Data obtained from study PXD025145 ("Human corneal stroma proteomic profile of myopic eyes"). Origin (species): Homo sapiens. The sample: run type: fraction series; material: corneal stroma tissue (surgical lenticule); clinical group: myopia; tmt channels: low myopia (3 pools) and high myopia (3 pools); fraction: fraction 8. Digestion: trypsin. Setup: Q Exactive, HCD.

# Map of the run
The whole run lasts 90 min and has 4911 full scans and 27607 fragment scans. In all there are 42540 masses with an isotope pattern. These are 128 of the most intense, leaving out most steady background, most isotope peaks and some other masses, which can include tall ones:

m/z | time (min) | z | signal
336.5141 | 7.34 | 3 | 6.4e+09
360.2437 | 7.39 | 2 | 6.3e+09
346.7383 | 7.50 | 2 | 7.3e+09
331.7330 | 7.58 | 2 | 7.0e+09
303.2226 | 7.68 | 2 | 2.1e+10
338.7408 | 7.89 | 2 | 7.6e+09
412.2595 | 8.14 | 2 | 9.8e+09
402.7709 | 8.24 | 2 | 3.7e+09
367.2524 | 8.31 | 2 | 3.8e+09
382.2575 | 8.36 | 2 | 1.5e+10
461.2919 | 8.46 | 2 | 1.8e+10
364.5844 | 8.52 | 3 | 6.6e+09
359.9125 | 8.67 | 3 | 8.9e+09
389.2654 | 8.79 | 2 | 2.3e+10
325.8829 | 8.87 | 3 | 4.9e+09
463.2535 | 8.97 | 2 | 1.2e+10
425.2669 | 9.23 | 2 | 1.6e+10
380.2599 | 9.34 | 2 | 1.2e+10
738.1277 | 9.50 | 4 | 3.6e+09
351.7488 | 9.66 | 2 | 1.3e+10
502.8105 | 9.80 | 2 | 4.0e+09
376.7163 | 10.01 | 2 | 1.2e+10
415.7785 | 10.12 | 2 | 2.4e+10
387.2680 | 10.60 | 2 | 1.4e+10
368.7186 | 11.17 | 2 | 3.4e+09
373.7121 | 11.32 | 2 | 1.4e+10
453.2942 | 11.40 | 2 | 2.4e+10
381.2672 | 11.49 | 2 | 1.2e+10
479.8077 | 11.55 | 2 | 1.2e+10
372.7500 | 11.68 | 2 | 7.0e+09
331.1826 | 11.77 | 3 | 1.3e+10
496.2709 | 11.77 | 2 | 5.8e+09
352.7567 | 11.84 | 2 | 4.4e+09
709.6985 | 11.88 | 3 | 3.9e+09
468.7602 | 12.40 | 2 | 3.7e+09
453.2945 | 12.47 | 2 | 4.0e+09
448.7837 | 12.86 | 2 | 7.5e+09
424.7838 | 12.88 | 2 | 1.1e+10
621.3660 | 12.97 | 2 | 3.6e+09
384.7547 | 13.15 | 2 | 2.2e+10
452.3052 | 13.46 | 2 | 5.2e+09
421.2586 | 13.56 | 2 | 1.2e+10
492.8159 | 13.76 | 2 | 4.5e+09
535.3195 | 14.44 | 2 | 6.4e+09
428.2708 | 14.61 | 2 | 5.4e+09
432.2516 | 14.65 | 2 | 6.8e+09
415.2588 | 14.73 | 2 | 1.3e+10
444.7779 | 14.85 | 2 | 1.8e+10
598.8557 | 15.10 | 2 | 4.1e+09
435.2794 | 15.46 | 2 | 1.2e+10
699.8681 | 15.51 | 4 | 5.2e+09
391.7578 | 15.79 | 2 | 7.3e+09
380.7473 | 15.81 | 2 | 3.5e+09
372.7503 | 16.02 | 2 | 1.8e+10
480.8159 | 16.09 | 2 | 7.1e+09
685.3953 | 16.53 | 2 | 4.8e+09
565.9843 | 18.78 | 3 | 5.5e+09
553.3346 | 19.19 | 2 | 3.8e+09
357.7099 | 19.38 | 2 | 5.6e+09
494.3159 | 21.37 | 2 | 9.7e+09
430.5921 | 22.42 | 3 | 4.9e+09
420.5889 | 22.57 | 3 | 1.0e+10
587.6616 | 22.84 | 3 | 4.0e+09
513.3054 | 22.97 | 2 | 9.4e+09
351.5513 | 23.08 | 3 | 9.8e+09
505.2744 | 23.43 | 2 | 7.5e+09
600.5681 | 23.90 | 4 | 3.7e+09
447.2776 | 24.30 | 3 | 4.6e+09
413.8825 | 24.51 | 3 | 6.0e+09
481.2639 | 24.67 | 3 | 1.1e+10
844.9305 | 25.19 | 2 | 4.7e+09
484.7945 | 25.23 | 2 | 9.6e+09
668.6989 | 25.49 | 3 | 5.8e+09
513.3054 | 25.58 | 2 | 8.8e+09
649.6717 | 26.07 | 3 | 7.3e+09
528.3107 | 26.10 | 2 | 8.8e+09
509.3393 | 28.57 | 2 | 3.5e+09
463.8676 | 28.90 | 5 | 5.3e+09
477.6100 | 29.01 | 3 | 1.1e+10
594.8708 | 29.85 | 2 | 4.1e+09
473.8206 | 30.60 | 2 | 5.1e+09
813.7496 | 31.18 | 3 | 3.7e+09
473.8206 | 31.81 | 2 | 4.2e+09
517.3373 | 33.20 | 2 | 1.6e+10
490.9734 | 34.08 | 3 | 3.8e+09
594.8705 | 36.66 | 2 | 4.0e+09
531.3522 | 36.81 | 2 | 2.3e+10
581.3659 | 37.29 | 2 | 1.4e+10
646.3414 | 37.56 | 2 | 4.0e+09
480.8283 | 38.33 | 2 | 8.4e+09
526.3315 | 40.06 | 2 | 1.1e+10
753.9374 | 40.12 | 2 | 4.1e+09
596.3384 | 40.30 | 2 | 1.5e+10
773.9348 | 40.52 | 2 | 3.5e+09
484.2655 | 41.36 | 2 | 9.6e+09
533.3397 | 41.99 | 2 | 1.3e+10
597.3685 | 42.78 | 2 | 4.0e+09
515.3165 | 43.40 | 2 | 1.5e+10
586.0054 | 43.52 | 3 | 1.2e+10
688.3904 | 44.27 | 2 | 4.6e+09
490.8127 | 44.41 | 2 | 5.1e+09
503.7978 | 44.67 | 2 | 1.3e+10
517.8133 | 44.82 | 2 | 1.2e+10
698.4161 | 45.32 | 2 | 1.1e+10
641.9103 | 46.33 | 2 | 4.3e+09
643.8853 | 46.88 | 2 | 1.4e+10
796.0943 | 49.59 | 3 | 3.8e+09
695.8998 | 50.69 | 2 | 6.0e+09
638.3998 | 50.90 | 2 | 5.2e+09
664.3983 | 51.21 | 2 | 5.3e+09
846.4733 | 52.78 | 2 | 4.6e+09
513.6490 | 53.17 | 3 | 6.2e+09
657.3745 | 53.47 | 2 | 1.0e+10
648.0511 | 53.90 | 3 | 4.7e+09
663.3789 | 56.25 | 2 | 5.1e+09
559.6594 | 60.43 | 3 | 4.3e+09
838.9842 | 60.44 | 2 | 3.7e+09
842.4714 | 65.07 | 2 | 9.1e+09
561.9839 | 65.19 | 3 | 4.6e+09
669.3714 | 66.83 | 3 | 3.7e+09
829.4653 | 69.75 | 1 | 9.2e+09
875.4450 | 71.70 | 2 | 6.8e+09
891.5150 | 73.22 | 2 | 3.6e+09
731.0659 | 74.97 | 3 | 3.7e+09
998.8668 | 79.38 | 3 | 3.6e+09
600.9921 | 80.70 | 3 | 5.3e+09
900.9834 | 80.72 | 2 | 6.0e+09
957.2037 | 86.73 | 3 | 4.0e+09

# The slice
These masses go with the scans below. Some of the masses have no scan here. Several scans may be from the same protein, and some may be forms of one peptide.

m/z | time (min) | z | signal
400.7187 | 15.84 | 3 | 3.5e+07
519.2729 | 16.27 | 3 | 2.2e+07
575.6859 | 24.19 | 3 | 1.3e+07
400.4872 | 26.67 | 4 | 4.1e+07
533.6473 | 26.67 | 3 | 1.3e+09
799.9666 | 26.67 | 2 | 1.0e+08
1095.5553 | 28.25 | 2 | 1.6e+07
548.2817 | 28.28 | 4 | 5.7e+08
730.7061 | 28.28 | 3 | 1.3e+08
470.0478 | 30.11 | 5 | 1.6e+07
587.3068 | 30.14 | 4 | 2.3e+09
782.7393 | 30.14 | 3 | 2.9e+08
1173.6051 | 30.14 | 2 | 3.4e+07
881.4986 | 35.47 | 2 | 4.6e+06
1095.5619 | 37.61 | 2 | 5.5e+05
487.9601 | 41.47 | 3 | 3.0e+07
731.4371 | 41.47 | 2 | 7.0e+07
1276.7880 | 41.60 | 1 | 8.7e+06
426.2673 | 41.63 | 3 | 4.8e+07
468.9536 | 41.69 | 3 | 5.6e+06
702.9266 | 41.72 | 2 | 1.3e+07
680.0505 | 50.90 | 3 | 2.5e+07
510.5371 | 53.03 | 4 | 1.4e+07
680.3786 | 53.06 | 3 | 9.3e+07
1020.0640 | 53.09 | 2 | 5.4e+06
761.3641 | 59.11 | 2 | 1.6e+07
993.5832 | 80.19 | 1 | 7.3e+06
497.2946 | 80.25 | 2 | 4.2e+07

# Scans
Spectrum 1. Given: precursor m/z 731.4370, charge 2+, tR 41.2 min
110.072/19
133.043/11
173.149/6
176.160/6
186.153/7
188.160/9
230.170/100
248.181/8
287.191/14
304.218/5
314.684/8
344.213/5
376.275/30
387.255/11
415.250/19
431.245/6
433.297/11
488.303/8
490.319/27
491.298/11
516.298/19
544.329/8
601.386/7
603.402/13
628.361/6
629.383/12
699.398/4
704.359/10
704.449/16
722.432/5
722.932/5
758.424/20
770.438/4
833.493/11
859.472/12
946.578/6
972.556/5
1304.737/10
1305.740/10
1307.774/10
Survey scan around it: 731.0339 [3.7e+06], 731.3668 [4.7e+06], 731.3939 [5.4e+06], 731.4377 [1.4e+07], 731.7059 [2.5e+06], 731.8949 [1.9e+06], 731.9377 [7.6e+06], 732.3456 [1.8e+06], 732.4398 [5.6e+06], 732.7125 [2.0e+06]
Best hit: [TMT6plex]-GQTLETLGGK[TMT6plex], 99%
Identified fragments:
376.275,y1
433.297,y2
490.319,y3
603.402,y4
704.449,y5
833.493,y6
946.578,y7
287.191,b1
415.250,b2
516.298,b3
629.383,b4
758.424,b5
859.472,b6
972.556,b7
344.213,y5-NH3++
387.255,a2
488.303,a3
601.386,a4
722.432,p-H2O++
230.170,cleaved tag
722.932,p-H2O++ isotope

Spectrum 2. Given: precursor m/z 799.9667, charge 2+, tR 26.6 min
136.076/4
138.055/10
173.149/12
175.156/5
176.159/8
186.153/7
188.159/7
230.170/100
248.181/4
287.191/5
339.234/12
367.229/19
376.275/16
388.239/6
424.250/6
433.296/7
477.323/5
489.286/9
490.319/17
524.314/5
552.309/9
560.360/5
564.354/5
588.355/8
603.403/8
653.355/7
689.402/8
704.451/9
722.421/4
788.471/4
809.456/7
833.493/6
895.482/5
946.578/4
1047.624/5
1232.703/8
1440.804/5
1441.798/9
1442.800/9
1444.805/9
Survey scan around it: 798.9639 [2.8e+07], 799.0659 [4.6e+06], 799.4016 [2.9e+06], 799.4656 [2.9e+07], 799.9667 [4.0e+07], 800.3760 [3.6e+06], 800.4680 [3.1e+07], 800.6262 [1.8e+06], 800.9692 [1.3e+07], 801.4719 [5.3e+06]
Against scan 1, the neutral mass is about 137.06 Da heavier. Shared peaks include scan 1's y1, y2, y3, y4, y5, y6 and y7. Shifted by that mass: that scan's b1 to 424.250 (b2 here), b2 to 552.309 (b3 here), b3 to 653.355 (b4 here), b5 to 895.482 (b6 here).
Best hit: [TMT6plex]-HGQTLETLGGK[TMT6plex], 99%
Identified fragments:
376.275,y1
433.296,y2
490.319,y3
603.403,y4
704.451,y5
833.493,y6
946.578,y7
1047.624,y8
524.314,y8++
1232.703,y10
367.229,b1
424.250,b2
552.309,b3
653.355,b4
895.482,b6
339.234,a1
230.170,cleaved tag

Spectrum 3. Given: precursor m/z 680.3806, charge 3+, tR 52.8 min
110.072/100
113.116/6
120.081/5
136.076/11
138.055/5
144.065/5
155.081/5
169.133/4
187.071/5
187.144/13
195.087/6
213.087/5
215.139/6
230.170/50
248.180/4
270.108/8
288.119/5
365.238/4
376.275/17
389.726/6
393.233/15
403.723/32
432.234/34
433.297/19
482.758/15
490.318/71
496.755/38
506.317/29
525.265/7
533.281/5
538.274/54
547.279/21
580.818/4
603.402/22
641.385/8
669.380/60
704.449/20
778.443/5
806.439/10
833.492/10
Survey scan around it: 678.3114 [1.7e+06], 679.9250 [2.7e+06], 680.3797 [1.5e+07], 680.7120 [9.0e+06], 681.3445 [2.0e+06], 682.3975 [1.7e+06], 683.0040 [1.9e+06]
Relative to scan 2, the neutral mass is about 440.20 Da heavier. Shared peaks include scan 2's y1, y2, y3, y4, y5 and y6.
Best hit: [TMT6plex]-YLYHGQ[Deamidated]TLETLGGK[TMT6plex], 98%
Identified fragments:
376.275,y1
433.297,y2
490.318,y3
603.402,y4
704.449,y5
833.492,y6
393.233,b1
506.317,b2
669.380,b3
806.439,b4
403.723,b4++
432.234,b5++
496.755,b6++
547.279,b7++
538.274,b7-H2O++
365.238,a1
641.385,a3
778.443,a4
187.071,internal GQ[Deamidated]
187.144,internal TL-CO
195.087,internal HG
215.139,internal TL
270.108,internal GQ[Deamidated]T-H2O
288.119,internal GQ[Deamidated]T
110.072,imm H
136.076,imm Y
230.170,cleaved tag

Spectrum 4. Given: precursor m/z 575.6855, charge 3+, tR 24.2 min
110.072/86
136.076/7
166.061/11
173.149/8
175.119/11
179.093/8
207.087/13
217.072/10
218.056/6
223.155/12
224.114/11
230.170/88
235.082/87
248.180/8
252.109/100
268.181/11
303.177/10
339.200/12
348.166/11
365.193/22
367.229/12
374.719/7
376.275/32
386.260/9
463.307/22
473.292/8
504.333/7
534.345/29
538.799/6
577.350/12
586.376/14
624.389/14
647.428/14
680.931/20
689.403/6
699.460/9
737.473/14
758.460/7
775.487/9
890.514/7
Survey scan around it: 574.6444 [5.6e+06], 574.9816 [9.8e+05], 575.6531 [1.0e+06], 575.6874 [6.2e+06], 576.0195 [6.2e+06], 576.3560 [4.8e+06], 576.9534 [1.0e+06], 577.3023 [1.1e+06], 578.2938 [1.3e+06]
Best hit: NHIIK[TMT6plex]DQLASK[TMT6plex], 99%
Identified fragments:
376.275,y1
463.307,y2
534.345,y3
647.428,y4
775.487,y5
890.514,y6
624.389,y7++
680.931,y8++
737.473,y9++
252.109,b2
365.193,b3
223.155,y2-H2O++
758.460,y5-NH3
235.082,b2-NH3
348.166,b3-NH3
224.114,a2
473.292,internal K[TMT6plex]D
586.376,internal IK[TMT6plex]D
699.460,internal IIK[TMT6plex]D
110.072,imm H
230.170,cleaved tag

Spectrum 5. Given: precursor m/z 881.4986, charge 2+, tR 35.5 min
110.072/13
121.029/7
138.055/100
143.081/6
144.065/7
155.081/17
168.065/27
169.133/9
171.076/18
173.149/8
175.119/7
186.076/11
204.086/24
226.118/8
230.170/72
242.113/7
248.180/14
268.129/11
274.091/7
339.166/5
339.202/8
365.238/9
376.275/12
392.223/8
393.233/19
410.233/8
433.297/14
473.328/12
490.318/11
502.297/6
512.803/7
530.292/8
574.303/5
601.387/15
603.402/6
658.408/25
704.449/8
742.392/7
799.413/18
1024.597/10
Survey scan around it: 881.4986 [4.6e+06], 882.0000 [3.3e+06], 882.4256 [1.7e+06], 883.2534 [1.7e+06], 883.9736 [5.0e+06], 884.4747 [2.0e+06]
Relative to scan 2, this peptide measures about 163.06 Da heavier. Recurring here: that scan's y1, y2, y3, y4 and y5. Shifted by that mass: scan 2's b1 to 530.292 (b2 here).
Best hit: [TMT6plex]-YHGQTLETLGGK[TMT6plex], 99%
Identified fragments:
376.275,y1
433.297,y2
490.318,y3
603.402,y4
704.449,y5
393.233,b1
530.292,b2
365.238,a1
502.297,a2
110.072,imm H
230.170,cleaved tag

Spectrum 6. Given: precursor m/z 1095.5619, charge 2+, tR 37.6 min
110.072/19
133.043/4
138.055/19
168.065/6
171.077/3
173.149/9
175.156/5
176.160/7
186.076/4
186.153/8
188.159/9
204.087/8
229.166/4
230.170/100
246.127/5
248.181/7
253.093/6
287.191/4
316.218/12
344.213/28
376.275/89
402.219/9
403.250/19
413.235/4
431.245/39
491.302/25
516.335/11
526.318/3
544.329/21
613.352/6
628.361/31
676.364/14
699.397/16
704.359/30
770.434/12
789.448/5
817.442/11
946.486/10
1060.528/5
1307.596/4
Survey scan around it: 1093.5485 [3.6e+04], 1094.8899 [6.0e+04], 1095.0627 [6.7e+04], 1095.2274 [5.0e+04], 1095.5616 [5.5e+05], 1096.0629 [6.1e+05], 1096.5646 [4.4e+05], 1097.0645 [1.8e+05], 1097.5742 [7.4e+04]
Best hit: [TMT6plex]-NSLC[Carbamidomethyl]IENSC[Carbamidomethyl]IAAHDK[TMT6plex], 90%
Identified fragments:
376.275,y1
491.302,y2
628.361,y3
699.397,y4
770.434,y5
344.213,b1
431.245,b2
544.329,b3
704.359,b4
817.442,b5
946.486,b6
1060.528,b7
1307.596,b9
413.235,b2-H2O
526.318,b3-H2O
316.218,a1
403.250,a2
516.335,a3
676.364,a4
789.448,a5
253.093,internal HD
110.072,imm H
133.043,imm C(cam)
230.170,cleaved tag

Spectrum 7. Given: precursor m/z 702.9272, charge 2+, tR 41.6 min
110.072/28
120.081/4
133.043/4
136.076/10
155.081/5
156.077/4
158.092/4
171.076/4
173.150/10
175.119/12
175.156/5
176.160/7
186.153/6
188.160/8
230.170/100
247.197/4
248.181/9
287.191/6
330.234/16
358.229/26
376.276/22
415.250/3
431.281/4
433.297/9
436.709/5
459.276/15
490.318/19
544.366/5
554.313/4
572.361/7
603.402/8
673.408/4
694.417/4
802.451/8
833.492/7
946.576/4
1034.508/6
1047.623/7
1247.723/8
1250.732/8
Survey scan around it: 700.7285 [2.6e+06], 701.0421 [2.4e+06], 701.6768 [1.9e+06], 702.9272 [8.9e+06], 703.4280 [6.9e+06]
Against scan 1, this peptide measures about 57.02 Da lighter. Recurring here: scan 1's y1, y2, y3, y4, y6 and y7. Shifted by that mass: scan 1's b2 to 358.229 (b1 here), b3 to 459.276 (b2 here), b4 to 572.361 (b3 here), b6 to 802.451 (b5 here).
Best hit: [TMT6plex]-QTLETLGGK[TMT6plex], 98%
Identified fragments:
376.276,y1
433.297,y2
490.318,y3
603.402,y4
833.492,y6
946.576,y7
1047.623,y8
358.229,b1
459.276,b2
572.361,b3
802.451,b5
330.234,a1
431.281,a2
544.366,a3
694.417,p-NH3++
230.170,cleaved tag

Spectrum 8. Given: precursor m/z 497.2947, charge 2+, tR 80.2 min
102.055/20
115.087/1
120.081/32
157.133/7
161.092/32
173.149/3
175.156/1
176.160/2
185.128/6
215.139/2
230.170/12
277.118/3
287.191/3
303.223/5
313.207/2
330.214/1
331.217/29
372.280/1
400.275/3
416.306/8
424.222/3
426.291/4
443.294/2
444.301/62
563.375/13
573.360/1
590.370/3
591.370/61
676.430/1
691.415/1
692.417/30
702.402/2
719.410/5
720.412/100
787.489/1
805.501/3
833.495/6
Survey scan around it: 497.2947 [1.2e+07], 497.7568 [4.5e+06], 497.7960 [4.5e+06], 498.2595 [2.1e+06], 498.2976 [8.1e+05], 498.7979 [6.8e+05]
Best hit: [TMT6plex]-TLFELAA, 95%
Identified fragments:
161.092,y2
331.217,b1
444.301,b2
591.370,b3
720.412,b4
833.495,b5
426.291,b2-H2O
573.360,b3-H2O
702.402,b4-H2O
303.223,a1
416.306,a2
563.375,a3
692.417,a4
805.501,a5
157.133,internal LA-CO
185.128,internal LA
277.118,internal FE
102.055,imm E
120.081,imm F
230.170,cleaved tag

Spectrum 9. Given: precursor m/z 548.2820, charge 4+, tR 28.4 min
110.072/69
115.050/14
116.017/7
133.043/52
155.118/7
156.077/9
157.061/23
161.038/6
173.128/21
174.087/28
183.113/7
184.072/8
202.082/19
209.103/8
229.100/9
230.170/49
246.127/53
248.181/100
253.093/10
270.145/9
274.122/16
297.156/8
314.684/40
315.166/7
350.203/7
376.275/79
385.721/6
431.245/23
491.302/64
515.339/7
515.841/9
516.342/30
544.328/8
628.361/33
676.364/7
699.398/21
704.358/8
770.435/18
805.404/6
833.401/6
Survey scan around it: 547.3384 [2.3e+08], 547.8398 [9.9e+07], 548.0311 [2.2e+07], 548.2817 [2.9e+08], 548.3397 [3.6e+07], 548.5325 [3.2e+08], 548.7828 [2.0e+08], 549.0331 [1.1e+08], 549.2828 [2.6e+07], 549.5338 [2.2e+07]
The same neutral mass as scan 6, in a different charge state, but 9 min earlier. The peaks in common include that scan's b2, b3, b4, y1, y2, y3, y4 and y5.
Best hit: [TMT6plex]-NSLC[Carbamidomethyl]IENSC[Carbamidomethyl]IAAHDK[TMT6plex], 99%
Identified fragments:
376.275,y1
491.302,y2
628.361,y3
314.684,y3++
699.398,y4
350.203,y4++
770.435,y5
385.721,y5++
431.245,b2
544.328,b3
704.358,b4
676.364,a4
174.087,internal NS-CO
184.072,internal NS-H2O
202.082,internal NS
209.103,internal AH
246.127,internal LC[Carbamidomethyl]-CO
253.093,internal HD
274.122,internal LC[Carbamidomethyl]
110.072,imm H
133.043,imm C(cam)
230.170,cleaved tag

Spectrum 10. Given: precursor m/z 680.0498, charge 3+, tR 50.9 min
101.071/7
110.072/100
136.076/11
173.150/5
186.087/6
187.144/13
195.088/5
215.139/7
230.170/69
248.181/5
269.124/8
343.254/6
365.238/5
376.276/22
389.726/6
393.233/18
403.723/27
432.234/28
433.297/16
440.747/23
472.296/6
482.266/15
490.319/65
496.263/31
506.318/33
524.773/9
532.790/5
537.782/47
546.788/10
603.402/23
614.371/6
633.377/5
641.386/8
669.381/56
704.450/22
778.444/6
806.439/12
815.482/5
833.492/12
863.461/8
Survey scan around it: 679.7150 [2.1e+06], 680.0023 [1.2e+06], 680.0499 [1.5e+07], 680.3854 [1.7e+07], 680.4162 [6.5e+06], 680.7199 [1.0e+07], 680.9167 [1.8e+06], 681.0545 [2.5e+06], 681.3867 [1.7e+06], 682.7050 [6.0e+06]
Against scan 3, the neutral mass is about 0.99 Da lighter. The peaks in common include scan 3's b4++, b5++, y1, y2, y3, y4, y5 and y6. Shifted by that mass, divided by the ion's charge: that scan's b6++ to 496.263, b7++ to 546.788.
Best hit: [TMT6plex]-YLYHGQTLETLGGK[TMT6plex], 99%
Identified fragments:
376.276,y1
433.297,y2
490.319,y3
603.402,y4
704.450,y5
833.492,y6
393.233,b1
506.318,b2
669.381,b3
806.439,b4
403.723,b4++
863.461,b5
432.234,b5++
496.263,b6++
546.788,b7++
815.482,y6-H2O
537.782,b7-H2O++
365.238,a1
641.386,a3
778.444,a4
186.087,internal GQ
187.144,internal TL-CO
195.088,internal HG
215.139,internal TL
101.071,imm Q
110.072,imm H
136.076,imm Y
230.170,cleaved tag

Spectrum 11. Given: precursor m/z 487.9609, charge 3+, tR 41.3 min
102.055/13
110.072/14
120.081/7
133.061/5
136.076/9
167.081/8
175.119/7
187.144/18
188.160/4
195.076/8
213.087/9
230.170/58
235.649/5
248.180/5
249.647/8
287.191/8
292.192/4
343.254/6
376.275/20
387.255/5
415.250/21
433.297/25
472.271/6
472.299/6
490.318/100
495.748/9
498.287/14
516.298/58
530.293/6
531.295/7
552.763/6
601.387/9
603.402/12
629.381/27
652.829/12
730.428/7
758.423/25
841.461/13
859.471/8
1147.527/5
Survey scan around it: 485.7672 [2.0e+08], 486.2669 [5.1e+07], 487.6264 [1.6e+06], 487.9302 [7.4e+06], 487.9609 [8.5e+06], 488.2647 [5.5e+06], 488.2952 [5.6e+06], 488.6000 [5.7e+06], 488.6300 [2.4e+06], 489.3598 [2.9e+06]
Same neutral mass as scan 1, in a different charge state and at about the same time. The peaks in common include scan 1's b3, b4, b5, b6, y1, y2, y3 and y4.
Best hit: [TMT6plex]-GQTLETLGGK[TMT6plex], 99%
Identified fragments:
376.275,y1
433.297,y2
490.318,y3
603.402,y4
287.191,b1
415.250,b2
516.298,b3
629.381,b4
758.423,b5
859.471,b6
498.287,b3-H2O
841.461,b6-H2O
387.255,a2
601.387,a4
730.428,a5
102.055,imm E
230.170,cleaved tag

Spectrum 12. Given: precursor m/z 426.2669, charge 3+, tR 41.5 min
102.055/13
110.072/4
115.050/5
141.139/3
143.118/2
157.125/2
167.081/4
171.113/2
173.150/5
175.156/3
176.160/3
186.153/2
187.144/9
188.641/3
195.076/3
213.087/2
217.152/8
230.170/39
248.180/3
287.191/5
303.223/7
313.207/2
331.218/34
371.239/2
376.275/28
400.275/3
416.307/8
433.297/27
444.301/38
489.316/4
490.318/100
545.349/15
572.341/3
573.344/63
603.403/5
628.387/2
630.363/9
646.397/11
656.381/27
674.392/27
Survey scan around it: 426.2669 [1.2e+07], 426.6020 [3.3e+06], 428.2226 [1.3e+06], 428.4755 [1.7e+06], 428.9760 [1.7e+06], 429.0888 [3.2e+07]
Compared with scan 7, the neutral mass is about 128.06 Da lighter. Shared peaks include that scan's y1, y2, y3 and y4. Shifted by that mass: scan 7's b2 to 331.218 (b1 here), b3 to 444.301 (b2 here), b5 to 674.392 (b4 here).
Best hit: [TMT6plex]-TLETLGGK[TMT6plex], 98%
Identified fragments:
376.275,y1
188.641,y1++
433.297,y2
217.152,y2++
490.318,y3
603.403,y4
331.218,b1
444.301,b2
573.344,b3
674.392,b4
656.381,b4-H2O
303.223,a1
416.307,a2
545.349,a3
646.397,a4
115.050,internal GG
143.118,internal LG-CO
171.113,internal LG
102.055,imm E
230.170,cleaved tag

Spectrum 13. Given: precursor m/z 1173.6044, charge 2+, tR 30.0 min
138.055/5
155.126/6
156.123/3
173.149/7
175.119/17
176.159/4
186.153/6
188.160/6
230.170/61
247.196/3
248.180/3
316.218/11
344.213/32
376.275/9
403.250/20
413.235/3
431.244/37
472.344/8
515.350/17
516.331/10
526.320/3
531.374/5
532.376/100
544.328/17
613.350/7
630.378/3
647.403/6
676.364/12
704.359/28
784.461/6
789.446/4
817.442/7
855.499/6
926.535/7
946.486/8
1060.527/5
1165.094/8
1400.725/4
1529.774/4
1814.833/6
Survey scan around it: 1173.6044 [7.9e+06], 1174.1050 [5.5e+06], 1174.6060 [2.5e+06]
Compared with scan 6, the neutral mass is about 156.09 Da heavier. Recurring here: that scan's b1, b2, b3, b4, b5, b6 and b7. Moved by the same mass: scan 6's y2 to 647.403 (y3 here), y3 to 784.461 (y4 here), y4 to 855.499 (y5 here), y5 to 926.535 (y6 here).
Best hit: [TMT6plex]-NSLC[Carbamidomethyl]IENSC[Carbamidomethyl]IAAHDK[TMT6plex]R, 99%
Identified fragments:
175.119,y1
532.376,y2
647.403,y3
784.461,y4
855.499,y5
926.535,y6
1400.725,y10
1529.774,y11
344.213,b1
431.244,b2
544.328,b3
704.359,b4
817.442,b5
946.486,b6
1060.527,b7
1814.833,b14
515.350,y2-NH3
630.378,y3-NH3
413.235,b2-H2O
526.320,b3-H2O
316.218,a1
403.250,a2
516.331,a3
676.364,a4
789.446,a5
1165.094,p-NH3++
230.170,cleaved tag

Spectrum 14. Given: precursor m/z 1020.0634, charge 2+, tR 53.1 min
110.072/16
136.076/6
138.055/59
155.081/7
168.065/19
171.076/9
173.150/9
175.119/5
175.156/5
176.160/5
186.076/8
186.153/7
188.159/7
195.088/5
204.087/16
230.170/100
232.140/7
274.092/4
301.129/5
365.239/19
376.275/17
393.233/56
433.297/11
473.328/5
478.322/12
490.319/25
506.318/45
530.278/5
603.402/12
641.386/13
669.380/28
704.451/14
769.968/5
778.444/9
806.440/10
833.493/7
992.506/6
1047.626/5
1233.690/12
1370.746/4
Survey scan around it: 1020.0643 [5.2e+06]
The same neutral mass as scan 3, in a different charge state and at about the same time. Shared peaks include that scan's b3, b4, y1, y2, y3, y4, y5 and y6.
Best hit: [TMT6plex]-YLYHGQ[Deamidated]TLETLGGK[TMT6plex], 98%
Identified fragments:
376.275,y1
433.297,y2
490.319,y3
603.402,y4
704.451,y5
833.493,y6
1047.626,y8
1233.690,y10
1370.746,y11
393.233,b1
506.318,b2
669.380,b3
806.440,b4
992.506,b6
365.239,a1
478.322,a2
641.386,a3
778.444,a4
195.088,internal HG
301.129,internal YH
110.072,imm H
136.076,imm Y
230.170,cleaved tag

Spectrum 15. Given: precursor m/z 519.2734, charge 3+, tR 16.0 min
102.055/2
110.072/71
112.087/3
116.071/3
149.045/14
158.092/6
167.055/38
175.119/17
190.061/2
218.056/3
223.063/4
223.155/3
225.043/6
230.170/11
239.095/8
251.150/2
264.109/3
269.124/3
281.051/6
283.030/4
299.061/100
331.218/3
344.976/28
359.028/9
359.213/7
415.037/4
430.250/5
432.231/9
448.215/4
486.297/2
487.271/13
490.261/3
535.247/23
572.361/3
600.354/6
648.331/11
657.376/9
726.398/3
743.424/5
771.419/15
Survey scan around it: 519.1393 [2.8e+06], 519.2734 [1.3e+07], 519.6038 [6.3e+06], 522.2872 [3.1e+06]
Best hit: [TMT6plex]-Q[Deamidated]AGLGNHLSGSER, 99%
Identified fragments:
175.119,y1
448.215,y4
535.247,y5
648.331,y6
359.213,b1
430.250,b2
487.271,b3
600.354,b4
657.376,b5
771.419,b6
158.092,y1-NH3
331.218,a1
572.361,a4
743.424,a6
223.155,internal HL-CO
251.150,internal HL
102.055,imm E
110.072,imm H
112.087,imm R-NH3
230.170,cleaved tag

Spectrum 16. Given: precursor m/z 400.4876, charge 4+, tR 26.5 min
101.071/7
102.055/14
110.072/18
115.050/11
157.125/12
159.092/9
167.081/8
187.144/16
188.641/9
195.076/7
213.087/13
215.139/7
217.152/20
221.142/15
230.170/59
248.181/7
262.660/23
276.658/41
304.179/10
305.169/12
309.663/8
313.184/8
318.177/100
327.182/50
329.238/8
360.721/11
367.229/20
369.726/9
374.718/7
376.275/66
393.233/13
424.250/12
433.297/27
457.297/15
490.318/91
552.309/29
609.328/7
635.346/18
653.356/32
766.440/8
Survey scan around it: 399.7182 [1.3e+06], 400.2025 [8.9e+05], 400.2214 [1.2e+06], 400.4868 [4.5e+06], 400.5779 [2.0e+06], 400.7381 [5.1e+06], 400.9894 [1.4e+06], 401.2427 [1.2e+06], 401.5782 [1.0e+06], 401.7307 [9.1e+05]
Same neutral mass as scan 2, at another charge and at about the same time. Shared peaks include that scan's b1, b2, b3, b4, y1, y2 and y3.
Best hit: [TMT6plex]-HGQTLETLGGK[TMT6plex], 99%
Identified fragments:
376.275,y1
188.641,y1++
433.297,y2
217.152,y2++
490.318,y3
262.660,y8++++
367.229,b1
424.250,b2
552.309,b3
276.658,b3++
653.356,b4
327.182,b4++
766.440,b5
635.346,b4-H2O
318.177,b4-H2O++
374.718,b5-H2O++
115.050,internal GG
187.144,internal TL-CO
215.139,internal TL
101.071,imm Q
102.055,imm E
110.072,imm H
230.170,cleaved tag

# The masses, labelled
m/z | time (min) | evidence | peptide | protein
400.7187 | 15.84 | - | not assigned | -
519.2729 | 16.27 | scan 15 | [TMT6plex]-Q[Deamidated]AGLGNHLSGSER | TGFBI
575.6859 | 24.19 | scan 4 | NHIIK[TMT6plex]DQLASK[TMT6plex] | TGFBI
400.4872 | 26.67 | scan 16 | [TMT6plex]-HGQTLETLGGK[TMT6plex] | TGFBI
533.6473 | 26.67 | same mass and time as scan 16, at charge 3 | [TMT6plex]-HGQTLETLGGK[TMT6plex] | TGFBI
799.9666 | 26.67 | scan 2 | [TMT6plex]-HGQTLETLGGK[TMT6plex] | TGFBI
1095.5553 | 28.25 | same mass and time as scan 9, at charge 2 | [TMT6plex]-NSLC[Carbamidomethyl]IENSC[Carbamidomethyl]IAAHDK[TMT6plex] | TGFBI
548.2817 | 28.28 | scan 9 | [TMT6plex]-NSLC[Carbamidomethyl]IENSC[Carbamidomethyl]IAAHDK[TMT6plex] | TGFBI
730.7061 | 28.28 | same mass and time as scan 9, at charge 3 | [TMT6plex]-NSLC[Carbamidomethyl]IENSC[Carbamidomethyl]IAAHDK[TMT6plex] | TGFBI
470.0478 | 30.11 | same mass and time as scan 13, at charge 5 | [TMT6plex]-NSLC[Carbamidomethyl]IENSC[Carbamidomethyl]IAAHDK[TMT6plex]R | TGFBI
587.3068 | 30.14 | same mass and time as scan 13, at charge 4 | [TMT6plex]-NSLC[Carbamidomethyl]IENSC[Carbamidomethyl]IAAHDK[TMT6plex]R | TGFBI
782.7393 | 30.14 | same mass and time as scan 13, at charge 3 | [TMT6plex]-NSLC[Carbamidomethyl]IENSC[Carbamidomethyl]IAAHDK[TMT6plex]R | TGFBI
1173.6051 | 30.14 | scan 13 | [TMT6plex]-NSLC[Carbamidomethyl]IENSC[Carbamidomethyl]IAAHDK[TMT6plex]R | TGFBI
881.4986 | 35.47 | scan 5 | [TMT6plex]-YHGQTLETLGGK[TMT6plex] | TGFBI
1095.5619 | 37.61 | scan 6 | [TMT6plex]-NSLC[Carbamidomethyl]IENSC[Carbamidomethyl]IAAHDK[TMT6plex] | TGFBI
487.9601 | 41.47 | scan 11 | [TMT6plex]-GQTLETLGGK[TMT6plex] | TGFBI
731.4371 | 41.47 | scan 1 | [TMT6plex]-GQTLETLGGK[TMT6plex] | TGFBI
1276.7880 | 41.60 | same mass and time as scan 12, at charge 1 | [TMT6plex]-TLETLGGK[TMT6plex] | TGFBI
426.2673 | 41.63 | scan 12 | [TMT6plex]-TLETLGGK[TMT6plex] | TGFBI
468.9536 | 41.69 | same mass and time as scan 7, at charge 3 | [TMT6plex]-QTLETLGGK[TMT6plex] | TGFBI
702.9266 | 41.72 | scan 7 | [TMT6plex]-QTLETLGGK[TMT6plex] | TGFBI
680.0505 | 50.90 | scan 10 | [TMT6plex]-YLYHGQTLETLGGK[TMT6plex] | TGFBI
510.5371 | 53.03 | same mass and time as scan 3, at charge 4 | [TMT6plex]-YLYHGQ[Deamidated]TLETLGGK[TMT6plex] | TGFBI
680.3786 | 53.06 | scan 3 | [TMT6plex]-YLYHGQ[Deamidated]TLETLGGK[TMT6plex] | TGFBI
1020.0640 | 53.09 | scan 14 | [TMT6plex]-YLYHGQ[Deamidated]TLETLGGK[TMT6plex] | TGFBI
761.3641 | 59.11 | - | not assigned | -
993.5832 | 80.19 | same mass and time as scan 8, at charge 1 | [TMT6plex]-TLFELAA | TGFBI
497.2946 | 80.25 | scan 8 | [TMT6plex]-TLFELAA | TGFBI

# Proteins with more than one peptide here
- Scans 1, 2, 3, 4, 5, 6, 7, 8, 9, 10, 11, 12, 13, 14, 15 and 16: 11 peptides of Transforming growth factor-beta-induced protein ig-h3 (TGFBI, Q15582). These scans cover residues 378-384, 397-409, 437-461 and 470-485 of its 683 residues.